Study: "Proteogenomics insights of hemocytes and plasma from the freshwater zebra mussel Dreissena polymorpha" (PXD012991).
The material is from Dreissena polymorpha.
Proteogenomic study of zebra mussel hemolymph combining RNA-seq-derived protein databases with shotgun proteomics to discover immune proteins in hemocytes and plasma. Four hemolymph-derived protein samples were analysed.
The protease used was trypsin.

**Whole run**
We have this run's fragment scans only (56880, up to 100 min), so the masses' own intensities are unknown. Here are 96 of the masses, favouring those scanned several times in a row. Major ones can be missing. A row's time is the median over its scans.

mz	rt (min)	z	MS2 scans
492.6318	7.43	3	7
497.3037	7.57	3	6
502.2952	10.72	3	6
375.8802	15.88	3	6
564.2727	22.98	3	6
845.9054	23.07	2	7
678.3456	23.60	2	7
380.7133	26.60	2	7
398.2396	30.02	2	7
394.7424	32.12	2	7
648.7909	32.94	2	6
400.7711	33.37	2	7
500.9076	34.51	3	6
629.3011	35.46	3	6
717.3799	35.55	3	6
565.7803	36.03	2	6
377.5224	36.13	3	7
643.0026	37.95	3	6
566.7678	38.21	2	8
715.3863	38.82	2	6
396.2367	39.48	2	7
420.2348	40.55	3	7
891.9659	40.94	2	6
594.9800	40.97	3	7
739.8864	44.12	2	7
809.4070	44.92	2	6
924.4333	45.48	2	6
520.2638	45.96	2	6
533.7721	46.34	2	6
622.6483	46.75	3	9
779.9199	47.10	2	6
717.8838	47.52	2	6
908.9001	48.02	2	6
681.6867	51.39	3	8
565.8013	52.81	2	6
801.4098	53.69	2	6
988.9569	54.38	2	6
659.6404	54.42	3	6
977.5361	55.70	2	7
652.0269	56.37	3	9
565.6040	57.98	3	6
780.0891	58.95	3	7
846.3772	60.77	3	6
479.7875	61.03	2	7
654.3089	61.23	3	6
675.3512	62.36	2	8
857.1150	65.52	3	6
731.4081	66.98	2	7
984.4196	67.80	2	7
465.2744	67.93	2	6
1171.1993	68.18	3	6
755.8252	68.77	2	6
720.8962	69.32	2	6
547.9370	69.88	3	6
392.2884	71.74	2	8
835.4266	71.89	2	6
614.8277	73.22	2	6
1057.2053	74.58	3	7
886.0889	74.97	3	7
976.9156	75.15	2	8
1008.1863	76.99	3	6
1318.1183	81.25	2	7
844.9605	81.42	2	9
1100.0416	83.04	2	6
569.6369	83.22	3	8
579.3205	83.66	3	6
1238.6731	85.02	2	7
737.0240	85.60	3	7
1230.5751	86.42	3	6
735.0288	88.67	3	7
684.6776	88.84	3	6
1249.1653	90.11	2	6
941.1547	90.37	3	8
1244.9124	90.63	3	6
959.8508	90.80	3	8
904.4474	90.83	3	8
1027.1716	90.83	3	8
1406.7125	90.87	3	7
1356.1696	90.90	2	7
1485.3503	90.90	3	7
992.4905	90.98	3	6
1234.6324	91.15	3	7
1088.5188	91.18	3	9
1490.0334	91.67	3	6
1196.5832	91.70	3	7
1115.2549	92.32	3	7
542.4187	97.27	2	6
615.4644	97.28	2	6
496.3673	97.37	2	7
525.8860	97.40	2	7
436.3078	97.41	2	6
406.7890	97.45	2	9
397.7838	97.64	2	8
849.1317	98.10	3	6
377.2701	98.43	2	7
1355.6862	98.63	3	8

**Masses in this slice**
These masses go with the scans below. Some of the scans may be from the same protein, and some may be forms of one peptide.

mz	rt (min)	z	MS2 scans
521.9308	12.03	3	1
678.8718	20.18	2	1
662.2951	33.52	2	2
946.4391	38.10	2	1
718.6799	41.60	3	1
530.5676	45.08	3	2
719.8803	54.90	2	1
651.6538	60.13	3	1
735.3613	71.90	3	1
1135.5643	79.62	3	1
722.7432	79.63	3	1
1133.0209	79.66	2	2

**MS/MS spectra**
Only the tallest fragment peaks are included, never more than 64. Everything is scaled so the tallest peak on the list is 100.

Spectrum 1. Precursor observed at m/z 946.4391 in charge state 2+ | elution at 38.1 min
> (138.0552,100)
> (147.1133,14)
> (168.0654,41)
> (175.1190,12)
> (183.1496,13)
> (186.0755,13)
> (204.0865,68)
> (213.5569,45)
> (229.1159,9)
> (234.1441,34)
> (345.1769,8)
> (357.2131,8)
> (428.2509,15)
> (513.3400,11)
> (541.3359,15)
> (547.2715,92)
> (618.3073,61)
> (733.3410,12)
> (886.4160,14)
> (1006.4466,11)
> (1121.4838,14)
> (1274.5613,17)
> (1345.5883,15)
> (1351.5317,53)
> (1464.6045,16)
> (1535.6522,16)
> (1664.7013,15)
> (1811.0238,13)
Interpretation: KVEAIDDDC(+57.02)LDAPSESK
Conf.: probable
Ions assigned: y1+ = 147.1133 | internal VE = 229.1159 | y2+ = 234.1441 | y3-H2O+ = 345.1769 | b3+ = 357.2131 | b4+ = 428.2509 | a5+ = 513.3400 | b5+ = 541.3359 | y5+ = 547.2715 | y6+ = 618.3073 | y7+ = 733.3410 | b8+ = 886.4160 | y9+ = 1006.4466 | y10+ = 1121.4838 | b11+ = 1274.5613 | b12+ = 1345.5883 | y12+ = 1351.5317 | y13+ = 1464.6045 | y14+ = 1535.6522 | y15+ = 1664.7013

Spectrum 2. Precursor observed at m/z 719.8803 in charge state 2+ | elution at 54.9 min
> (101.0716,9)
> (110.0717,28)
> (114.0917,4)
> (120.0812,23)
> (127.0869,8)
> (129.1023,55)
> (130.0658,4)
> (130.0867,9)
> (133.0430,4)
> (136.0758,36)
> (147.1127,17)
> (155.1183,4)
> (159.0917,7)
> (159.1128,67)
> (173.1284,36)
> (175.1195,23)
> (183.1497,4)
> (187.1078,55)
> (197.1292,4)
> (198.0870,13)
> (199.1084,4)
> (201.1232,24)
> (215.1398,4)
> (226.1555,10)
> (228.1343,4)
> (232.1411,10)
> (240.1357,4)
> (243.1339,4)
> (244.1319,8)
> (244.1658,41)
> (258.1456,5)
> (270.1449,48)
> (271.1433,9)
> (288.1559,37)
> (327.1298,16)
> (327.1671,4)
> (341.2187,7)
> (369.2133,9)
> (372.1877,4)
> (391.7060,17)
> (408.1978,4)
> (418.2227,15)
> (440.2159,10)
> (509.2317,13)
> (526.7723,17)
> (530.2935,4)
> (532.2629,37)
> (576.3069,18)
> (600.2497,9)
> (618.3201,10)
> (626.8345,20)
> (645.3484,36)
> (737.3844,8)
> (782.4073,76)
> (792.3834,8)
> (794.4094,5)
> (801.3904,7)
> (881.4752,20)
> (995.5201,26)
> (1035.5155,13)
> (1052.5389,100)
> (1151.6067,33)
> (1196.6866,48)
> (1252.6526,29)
Interpretation: SVTVGNVHINWGR
Conf.: secure
Ions assigned: imm. H = 110.0717 | imm. W = 159.0917 | a2+ = 159.1128 | internal VT-CO = 173.1284 | y1+ = 175.1195 | b2+ = 187.1078 | internal VT = 201.1232 | internal IN = 228.1343 | y2+ = 232.1411 | internal TVG-H2O = 240.1357 | internal TVG = 258.1456 | b3-H2O+ = 270.1449 | b3+ = 288.1559 | b4-H2O+ = 369.2133 | internal TVGN = 372.1877 | y6++ = 391.7060 | internal GNVH = 408.1978 | y3+ = 418.2227 | y9++ = 526.7723 | y4+ = 532.2629 | y10++ = 576.3069 | y11-NH3++ = 618.3201 | y11++ = 626.8345 | y5+ = 645.3484 | y6+ = 782.4073 | b8+ = 794.4094 | y7+ = 881.4752 | y8+ = 995.5201 | y9-NH3+ = 1035.5155 | y9+ = 1052.5389 | y10+ = 1151.6067 | y11+ = 1252.6526

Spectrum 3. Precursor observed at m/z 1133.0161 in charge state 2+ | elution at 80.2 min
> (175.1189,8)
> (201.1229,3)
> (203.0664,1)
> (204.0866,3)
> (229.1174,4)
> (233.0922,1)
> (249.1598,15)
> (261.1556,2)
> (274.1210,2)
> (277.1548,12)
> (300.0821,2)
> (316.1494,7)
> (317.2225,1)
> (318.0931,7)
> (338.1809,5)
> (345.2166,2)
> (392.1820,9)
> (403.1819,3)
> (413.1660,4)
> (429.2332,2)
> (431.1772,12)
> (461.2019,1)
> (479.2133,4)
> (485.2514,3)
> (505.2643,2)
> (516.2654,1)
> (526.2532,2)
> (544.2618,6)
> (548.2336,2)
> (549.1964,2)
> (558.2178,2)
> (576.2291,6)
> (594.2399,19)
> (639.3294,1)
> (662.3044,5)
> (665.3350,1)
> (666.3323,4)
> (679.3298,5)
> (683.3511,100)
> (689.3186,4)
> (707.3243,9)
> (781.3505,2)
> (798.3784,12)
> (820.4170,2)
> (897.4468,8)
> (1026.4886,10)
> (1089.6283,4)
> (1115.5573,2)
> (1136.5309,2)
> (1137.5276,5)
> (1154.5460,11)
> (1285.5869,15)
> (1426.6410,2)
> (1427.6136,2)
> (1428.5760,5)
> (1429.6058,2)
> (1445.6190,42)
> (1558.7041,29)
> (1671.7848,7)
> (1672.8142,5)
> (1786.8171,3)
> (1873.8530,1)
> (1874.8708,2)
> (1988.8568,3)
Interpretation: YLDSDIIC(+57.02)MQEVDPTFYR
Conf.: secure
Ions assigned: y1+ = 175.1189 | internal LD-CO = 201.1229 | internal DS = 203.0664 | internal LD = 229.1174 | a2+ = 249.1598 | internal IC(+57.02) = 274.1210 | b2+ = 277.1548 | internal DSD-H2O = 300.0821 | internal LDS = 316.1494 | internal DSD = 318.0931 | y2+ = 338.1809 | b3+ = 392.1820 | internal SDII = 429.2332 | internal LDSD = 431.1772 | b4-H2O+ = 461.2019 | b4+ = 479.2133 | y3+ = 485.2514 | b5-H2O+ = 576.2291 | b5+ = 594.2399 | y5-H2O+ = 665.3350 | a6+ = 679.3298 | y5+ = 683.3511 | b6-H2O+ = 689.3186 | b6+ = 707.3243 | y6-NH3+ = 781.3505 | y6+ = 798.3784 | y7+ = 897.4468 | y8+ = 1026.4886 | y9-H2O+ = 1136.5309 | y9-NH3+ = 1137.5276 | y9+ = 1154.5460 | y10+ = 1285.5869 | y11-H2O+ = 1427.6136 | y11+ = 1445.6190 | y12+ = 1558.7041 | y13+ = 1671.7848 | y14+ = 1786.8171 | y15+ = 1873.8530 | y15+ M+1 = 1874.8708 | y16+ = 1988.8568

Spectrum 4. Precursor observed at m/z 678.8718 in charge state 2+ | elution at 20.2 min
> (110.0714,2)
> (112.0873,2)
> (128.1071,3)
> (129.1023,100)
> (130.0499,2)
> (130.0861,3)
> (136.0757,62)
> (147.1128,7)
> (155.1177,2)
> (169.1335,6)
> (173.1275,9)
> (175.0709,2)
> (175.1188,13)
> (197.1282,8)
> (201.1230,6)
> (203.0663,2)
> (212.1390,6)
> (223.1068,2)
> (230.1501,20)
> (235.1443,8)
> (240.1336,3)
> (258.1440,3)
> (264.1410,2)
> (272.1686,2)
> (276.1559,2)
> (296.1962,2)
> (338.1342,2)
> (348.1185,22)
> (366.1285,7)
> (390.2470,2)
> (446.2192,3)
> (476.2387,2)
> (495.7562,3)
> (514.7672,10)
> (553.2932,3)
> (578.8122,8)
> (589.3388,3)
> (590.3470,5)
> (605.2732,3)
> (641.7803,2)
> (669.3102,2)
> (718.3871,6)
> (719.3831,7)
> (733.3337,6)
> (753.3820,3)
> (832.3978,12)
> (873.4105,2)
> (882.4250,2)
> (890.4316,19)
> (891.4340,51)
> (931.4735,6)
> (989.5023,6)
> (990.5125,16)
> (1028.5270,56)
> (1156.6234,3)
Interpretation: VTKPVVQEAEEK
Conf.: secure
Ions assigned: y1-H2O+ = 129.1023 | y1-NH3+ = 130.0861 | y1+ = 147.1128 | a2+ = 173.1275 | b2+ = 201.1230 | y2-H2O+ = 258.1440 | y2+ = 276.1559 | internal PVV = 296.1962 | y4+ = 476.2387 | y9++ = 514.7672 | y10++ = 578.8122 | y5+ = 605.2732 | y6+ = 733.3337 | y7+ = 832.3978 | y8+ = 931.4735 | y9+ = 1028.5270 | y10+ = 1156.6234

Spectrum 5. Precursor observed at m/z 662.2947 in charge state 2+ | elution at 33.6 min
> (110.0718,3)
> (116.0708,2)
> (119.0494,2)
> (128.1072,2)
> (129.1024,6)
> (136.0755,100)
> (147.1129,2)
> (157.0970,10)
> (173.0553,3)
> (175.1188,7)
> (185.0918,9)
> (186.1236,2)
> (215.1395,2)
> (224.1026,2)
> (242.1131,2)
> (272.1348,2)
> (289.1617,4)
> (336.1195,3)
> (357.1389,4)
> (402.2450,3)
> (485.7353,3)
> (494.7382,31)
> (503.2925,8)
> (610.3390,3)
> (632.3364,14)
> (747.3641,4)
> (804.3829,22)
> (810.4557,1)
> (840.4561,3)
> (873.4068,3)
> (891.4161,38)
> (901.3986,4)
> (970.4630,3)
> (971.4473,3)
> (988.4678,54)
Interpretation: DGYPSGDETINR
Conf.: secure
Ions assigned: imm. Y = 136.0755 | internal PS-CO = 157.0970 | b2+ = 173.0553 | y1+ = 175.1188 | internal PS = 185.0918 | internal TI = 215.1395 | internal PSG-H2O = 224.1026 | internal PSG = 242.1131 | y2-NH3+ = 272.1348 | y2+ = 289.1617 | b3+ = 336.1195 | internal PSGD = 357.1389 | y3+ = 402.2450 | y9-H2O++ = 485.7353 | y9++ = 494.7382 | y4+ = 503.2925 | y5+ = 632.3364 | y6+ = 747.3641 | y7+ = 804.3829 | y8-H2O+ = 873.4068 | y8+ = 891.4161 | y9-H2O+ = 970.4630 | y9-NH3+ = 971.4473 | y9+ = 988.4678

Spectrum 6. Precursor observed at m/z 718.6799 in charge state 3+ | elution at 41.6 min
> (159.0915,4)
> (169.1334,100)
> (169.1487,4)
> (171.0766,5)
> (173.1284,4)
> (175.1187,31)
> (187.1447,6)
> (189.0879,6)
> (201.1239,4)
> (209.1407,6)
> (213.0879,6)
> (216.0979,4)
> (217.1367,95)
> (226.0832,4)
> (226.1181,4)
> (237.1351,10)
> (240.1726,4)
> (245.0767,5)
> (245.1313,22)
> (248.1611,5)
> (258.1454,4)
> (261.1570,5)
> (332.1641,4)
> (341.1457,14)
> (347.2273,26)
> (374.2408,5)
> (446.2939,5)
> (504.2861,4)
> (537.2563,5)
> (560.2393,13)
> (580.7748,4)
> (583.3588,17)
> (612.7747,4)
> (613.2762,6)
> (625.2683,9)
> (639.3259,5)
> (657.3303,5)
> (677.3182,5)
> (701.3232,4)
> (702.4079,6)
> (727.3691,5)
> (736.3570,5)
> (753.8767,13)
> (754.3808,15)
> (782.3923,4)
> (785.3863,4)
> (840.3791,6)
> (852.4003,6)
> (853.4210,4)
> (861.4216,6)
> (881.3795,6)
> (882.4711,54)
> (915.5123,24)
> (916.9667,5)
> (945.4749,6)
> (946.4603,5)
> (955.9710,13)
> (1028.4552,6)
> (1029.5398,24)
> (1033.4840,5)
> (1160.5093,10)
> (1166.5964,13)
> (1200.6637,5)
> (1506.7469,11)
Interpretation: IMSTGGTPDQHFPSDHVSIK
Conf.: secure
Ions assigned: internal ST-H2O = 171.0766 | internal SI-CO = 173.1284 | internal ST = 189.0879 | internal SI = 201.1239 | internal HV-CO = 209.1407 | internal PD = 213.0879 | internal TGG = 216.0979 | a2+ = 217.1367 | internal HV = 237.1351 | b2+ = 245.1313 | b3+ = 332.1641 | internal PDQ = 341.1457 | y3+ = 347.2273 | y4+ = 446.2939 | y5+ = 583.3588 | y11-NH3++ = 639.3259 | y13++ = 753.8767 | y13++ M+1 = 754.3808 | y16-H2O++ = 852.4003 | y16++ = 861.4216 | y8+ = 882.4711 | y18-H2O++ = 946.4603 | y9+ = 1029.5398 | y10+ = 1166.5964 | y13+ = 1506.7469

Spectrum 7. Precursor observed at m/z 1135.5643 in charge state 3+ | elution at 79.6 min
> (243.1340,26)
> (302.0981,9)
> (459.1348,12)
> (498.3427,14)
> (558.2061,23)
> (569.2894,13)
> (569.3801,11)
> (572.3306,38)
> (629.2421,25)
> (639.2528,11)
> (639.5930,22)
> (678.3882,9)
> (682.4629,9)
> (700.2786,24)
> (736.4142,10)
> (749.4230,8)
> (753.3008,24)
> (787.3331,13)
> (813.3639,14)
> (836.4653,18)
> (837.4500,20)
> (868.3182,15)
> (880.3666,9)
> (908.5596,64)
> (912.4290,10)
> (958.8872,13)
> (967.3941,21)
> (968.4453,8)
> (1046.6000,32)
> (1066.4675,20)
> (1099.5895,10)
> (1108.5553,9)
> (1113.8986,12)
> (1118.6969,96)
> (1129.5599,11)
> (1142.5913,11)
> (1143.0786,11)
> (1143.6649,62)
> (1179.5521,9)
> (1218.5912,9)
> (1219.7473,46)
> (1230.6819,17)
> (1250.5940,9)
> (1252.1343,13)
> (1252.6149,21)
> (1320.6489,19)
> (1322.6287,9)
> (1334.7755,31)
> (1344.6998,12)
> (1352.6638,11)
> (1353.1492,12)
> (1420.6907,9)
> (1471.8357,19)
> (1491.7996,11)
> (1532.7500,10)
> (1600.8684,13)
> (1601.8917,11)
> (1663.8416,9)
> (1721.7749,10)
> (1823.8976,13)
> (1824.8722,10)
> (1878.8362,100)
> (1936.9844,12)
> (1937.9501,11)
Interpretation: EIVSQSSGDAFPHIIC(+57.02)GDFNSPPLSAGYLVAR
Conf.: probable
Ions assigned: b2+ = 243.1340 | y11++ = 572.3306 | y6+ = 678.3882 | y7+ = 749.4230 | y8+ = 836.4653 | y17++ = 912.4290 | y10+ = 1046.6000 | prec-H2O+++ = 1129.5599 | y21++ = 1142.5913 | y11+ = 1143.6649 | y12+ = 1230.6819 | y14+ = 1491.7996 | y16+ = 1663.8416 | y17+ = 1823.8976 | y18+ = 1936.9844

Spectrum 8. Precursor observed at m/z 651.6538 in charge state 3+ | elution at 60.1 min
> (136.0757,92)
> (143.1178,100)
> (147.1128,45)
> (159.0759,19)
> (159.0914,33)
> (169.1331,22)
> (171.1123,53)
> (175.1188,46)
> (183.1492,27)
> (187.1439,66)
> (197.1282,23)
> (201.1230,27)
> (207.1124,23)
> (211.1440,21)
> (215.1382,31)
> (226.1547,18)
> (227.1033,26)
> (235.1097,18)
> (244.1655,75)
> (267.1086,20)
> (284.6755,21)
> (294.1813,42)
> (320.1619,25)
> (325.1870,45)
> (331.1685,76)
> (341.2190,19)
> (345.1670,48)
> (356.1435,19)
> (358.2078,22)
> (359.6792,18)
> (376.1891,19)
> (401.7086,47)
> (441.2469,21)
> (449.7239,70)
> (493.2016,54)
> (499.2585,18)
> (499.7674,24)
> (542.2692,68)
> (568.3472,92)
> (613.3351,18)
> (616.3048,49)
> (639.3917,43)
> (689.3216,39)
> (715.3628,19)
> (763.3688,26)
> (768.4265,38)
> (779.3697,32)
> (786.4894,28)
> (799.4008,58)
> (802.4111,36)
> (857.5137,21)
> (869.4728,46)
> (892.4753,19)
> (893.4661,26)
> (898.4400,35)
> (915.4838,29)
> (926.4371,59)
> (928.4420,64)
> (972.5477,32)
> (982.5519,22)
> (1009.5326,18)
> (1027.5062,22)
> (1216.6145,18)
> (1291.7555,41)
Interpretation: KRTDDYFVEGEATFFK
Conf.: secure
Ions assigned: imm. Y = 136.0757 | y1+ = 147.1128 | y2+ = 294.1813 | internal ATF = 320.1619 | internal FVE = 376.1891 | y3+ = 441.2469 | y5+ = 613.3351 | b5+ = 616.3048 | b6+ = 779.3697 | y7+ = 799.4008 | a7+ = 898.4400 | b7+ = 926.4371 | y8+ = 928.4420 | y9+ = 1027.5062
Another precursor seems to contribute: VAPEEHPVLLTEAPLNPK [z=3] - b2+ = 171.1123 | y2+ = 244.1655 | y3+ = 358.2078 | y5+ = 568.3472 | y7+ = 768.4265 | y8+ = 869.4728 | y9+ = 982.5519 | y12+ = 1291.7555

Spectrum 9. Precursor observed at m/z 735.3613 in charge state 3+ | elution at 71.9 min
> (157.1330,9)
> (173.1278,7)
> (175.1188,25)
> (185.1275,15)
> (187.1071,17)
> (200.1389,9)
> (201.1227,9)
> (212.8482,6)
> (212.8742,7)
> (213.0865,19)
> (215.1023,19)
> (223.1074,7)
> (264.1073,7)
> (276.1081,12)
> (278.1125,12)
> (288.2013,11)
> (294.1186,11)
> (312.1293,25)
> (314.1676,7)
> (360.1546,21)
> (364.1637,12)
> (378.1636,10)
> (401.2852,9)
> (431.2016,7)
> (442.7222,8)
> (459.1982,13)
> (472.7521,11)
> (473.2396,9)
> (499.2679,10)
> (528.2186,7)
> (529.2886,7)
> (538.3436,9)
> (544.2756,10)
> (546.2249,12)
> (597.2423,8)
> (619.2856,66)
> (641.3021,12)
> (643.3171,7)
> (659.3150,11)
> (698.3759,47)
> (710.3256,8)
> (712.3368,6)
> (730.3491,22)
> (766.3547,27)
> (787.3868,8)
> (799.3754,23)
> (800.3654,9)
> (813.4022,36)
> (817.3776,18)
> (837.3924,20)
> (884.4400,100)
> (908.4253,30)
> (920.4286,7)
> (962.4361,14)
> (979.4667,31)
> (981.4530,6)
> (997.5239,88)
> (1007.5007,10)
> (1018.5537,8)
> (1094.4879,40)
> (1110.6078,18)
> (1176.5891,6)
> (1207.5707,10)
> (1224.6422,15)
Interpretation: SSHFSLASYNILADC(+57.02)HLLR
Conf.: probable
Ions assigned: internal LA-CO = 157.1330 | internal SL-CO = 173.1278 | y1+ = 175.1188 | internal LA = 185.1275 | internal SL = 201.1227 | internal YN = 278.1125 | y2+ = 288.2013 | b3-H2O+ = 294.1186 | b3+ = 312.1293 | y3+ = 401.2852 | a4+ = 431.2016 | y7++ = 442.7222 | b4+ = 459.1982 | y8++ = 499.2679 | b5-H2O+ = 528.2186 | y4+ = 538.3436 | b5+ = 546.2249 | b6-H2O+ = 641.3021 | b6+ = 659.3150 | y5+ = 698.3759 | b7-H2O+ = 712.3368 | b7+ = 730.3491 | b8-H2O+ = 799.3754 | y6+ = 813.4022 | b8+ = 817.3776 | y7+ = 884.4400 | b9-H2O+ = 962.4361 | y8+ = 997.5239 | b10+ = 1094.4879 | y9+ = 1110.6078 | b11+ = 1207.5707 | y10+ = 1224.6422

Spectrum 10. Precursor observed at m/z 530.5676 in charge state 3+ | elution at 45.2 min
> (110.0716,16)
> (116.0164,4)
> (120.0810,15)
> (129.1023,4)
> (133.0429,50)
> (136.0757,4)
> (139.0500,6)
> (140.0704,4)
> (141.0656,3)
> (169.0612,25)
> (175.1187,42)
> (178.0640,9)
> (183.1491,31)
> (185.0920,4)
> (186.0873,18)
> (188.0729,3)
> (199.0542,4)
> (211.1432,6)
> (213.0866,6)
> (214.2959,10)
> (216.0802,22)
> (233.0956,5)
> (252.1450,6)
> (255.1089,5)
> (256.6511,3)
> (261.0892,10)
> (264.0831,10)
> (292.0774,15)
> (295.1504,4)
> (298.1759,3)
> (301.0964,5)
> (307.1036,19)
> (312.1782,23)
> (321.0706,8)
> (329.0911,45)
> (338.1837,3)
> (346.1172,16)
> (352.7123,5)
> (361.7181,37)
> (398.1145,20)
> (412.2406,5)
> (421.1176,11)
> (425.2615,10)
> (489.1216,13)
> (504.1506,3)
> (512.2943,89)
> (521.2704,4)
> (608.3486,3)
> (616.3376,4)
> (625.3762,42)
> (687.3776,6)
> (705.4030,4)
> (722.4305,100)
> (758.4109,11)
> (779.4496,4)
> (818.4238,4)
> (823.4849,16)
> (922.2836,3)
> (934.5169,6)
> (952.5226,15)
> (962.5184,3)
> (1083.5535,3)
Interpretation: unknown

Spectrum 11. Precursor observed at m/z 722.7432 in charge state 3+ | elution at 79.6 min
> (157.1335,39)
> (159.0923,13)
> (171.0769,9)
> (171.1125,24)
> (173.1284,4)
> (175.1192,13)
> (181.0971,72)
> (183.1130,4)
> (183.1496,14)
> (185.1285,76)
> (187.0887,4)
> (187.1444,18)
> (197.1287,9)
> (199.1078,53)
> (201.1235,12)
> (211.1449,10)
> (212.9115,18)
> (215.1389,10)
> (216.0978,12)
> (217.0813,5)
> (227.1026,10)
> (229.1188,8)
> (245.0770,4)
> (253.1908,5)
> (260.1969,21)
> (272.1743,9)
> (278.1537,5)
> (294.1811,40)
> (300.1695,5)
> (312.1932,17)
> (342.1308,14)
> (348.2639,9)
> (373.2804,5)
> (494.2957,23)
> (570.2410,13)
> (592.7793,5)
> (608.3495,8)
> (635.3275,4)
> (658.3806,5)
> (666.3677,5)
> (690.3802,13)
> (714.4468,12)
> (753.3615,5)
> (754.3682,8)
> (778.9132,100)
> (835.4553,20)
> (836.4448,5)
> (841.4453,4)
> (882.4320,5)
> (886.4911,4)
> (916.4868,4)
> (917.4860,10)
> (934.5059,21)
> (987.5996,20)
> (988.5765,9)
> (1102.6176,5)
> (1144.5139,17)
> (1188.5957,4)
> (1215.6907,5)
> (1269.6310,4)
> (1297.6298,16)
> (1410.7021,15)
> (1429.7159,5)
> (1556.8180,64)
Interpretation: LALPTIPEDIDLRDETLLK picked at isotope +1
Conf.: secure
Ions assigned: a2+ = 157.1335 | internal PT-CO = 171.1125 | internal PT-H2O = 181.0971 | internal LP-CO = 183.1496 | b2+ = 185.1285 | y3++ = 187.1444 | internal TI-H2O = 197.1287 | internal PT = 199.1078 | internal DI-CO = 201.1235 | internal LP = 211.1449 | internal TI = 215.1389 | internal ED-CO = 217.0813 | internal PE = 227.1026 | internal DI = 229.1188 | internal ED = 245.0770 | y2+ = 260.1969 | internal LPT-H2O = 294.1811 | internal LPT = 312.1932 | internal PED = 342.1308 | y3+ = 373.2804 | y8++ = 494.2957 | internal PEDID = 570.2410 | y10++ = 608.3495 | y13++ = 778.9132 | y14++ = 835.4553 | y16++ = 934.5059 | y9+ = 1102.6176 | y10+ = 1215.6907 | y13+ = 1556.8180

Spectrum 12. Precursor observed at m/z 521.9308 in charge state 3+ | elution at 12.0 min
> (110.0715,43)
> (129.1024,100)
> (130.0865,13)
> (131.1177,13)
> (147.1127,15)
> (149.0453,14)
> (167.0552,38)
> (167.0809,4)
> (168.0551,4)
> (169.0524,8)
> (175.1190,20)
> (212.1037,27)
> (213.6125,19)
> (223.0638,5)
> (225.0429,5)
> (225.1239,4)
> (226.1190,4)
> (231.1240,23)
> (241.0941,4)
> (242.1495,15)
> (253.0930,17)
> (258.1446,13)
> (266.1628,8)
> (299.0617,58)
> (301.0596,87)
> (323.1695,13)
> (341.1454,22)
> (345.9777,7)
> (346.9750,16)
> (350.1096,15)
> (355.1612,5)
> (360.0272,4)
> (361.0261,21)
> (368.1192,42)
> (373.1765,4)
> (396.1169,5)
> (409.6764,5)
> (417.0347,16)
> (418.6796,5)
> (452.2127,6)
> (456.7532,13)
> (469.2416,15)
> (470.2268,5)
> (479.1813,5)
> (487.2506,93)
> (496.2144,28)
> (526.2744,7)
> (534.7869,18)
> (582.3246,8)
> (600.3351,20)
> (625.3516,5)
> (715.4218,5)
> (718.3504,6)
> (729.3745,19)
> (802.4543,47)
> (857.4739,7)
Interpretation: KHDDPNKEIPNEK
Conf.: secure
Ions assigned: imm. H = 110.0715 | y1-H2O+ = 129.1024 | y1-NH3+ = 130.0865 | y1+ = 147.1127 | y2-H2O+ = 258.1446 | b2+ = 266.1628 | internal PNE = 341.1454 | internal HDD = 368.1192 | y4-H2O+ = 469.2416 | y4-NH3+ = 470.2268 | y4+ = 487.2506 | b4+ = 496.2144 | y9-NH3++ = 526.2744 | y9++ = 534.7869 | y5-H2O+ = 582.3246 | y5+ = 600.3351 | y12++ = 718.3504 | y6+ = 729.3745 | y7+ = 857.4739

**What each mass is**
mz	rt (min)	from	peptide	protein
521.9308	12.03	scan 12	KHDDPNKEIPNEK	Endonuclease/exonuclease/phosphatase domain-containing protein (A0A9D4D6V4)
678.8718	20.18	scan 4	VTKPVVQEAEEK	Endonuclease/exonuclease/phosphatase domain-containing protein (A0A9D4D6V4)
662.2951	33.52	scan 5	DGYPSGDETINR	Endonuclease/exonuclease/phosphatase domain-containing protein (A0A9D4D6V4)
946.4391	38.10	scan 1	KVEAIDDDC(+57.02)LDAPSESK	Endonuclease/exonuclease/phosphatase domain-containing protein (A0A9D4D6V4)
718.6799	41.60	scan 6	IMSTGGTPDQHFPSDHVSIK	Endonuclease/exonuclease/phosphatase domain-containing protein (A0A9D4D6V4)
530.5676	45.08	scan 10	unassigned	-
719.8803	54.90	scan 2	SVTVGNVHINWGR	Endonuclease/exonuclease/phosphatase domain-containing protein (A0A9D4D6V4)
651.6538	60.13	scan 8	KRTDDYFVEGEATFFK	Endonuclease/exonuclease/phosphatase domain-containing protein (A0A9D4D6V4)
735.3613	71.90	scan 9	SSHFSLASYNILADC(+57.02)HLLR	Endonuclease/exonuclease/phosphatase domain-containing protein (A0A9D4D6V4)
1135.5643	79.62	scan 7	EIVSQSSGDAFPHIIC(+57.02)GDFNSPPLSAGYLVAR	Endonuclease/exonuclease/phosphatase domain-containing protein (A0A9D4D6V4)
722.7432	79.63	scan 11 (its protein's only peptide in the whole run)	LALPTIPEDIDLRDETLLK picked at isotope +1	polynucleotide adenylyltransferase (A0A9D4LDG8) (rests on one peptide)
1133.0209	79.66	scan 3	YLDSDIIC(+57.02)MQEVDPTFYR	Endonuclease/exonuclease/phosphatase domain-containing protein (A0A9D4D6V4)

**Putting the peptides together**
- Scans 1, 2, 3, 4, 5, 6, 7, 8, 9 and 12: 10 peptides of Endonuclease/exonuclease/phosphatase domain-containing protein (DPMN_046475, A0A9D4D6V4). These scans cover residues 104-115, 485-497, 622-638, 709-727, 753-770, 788-803, 860-872, 889-932 and 1013-1032 of its 1039 residues.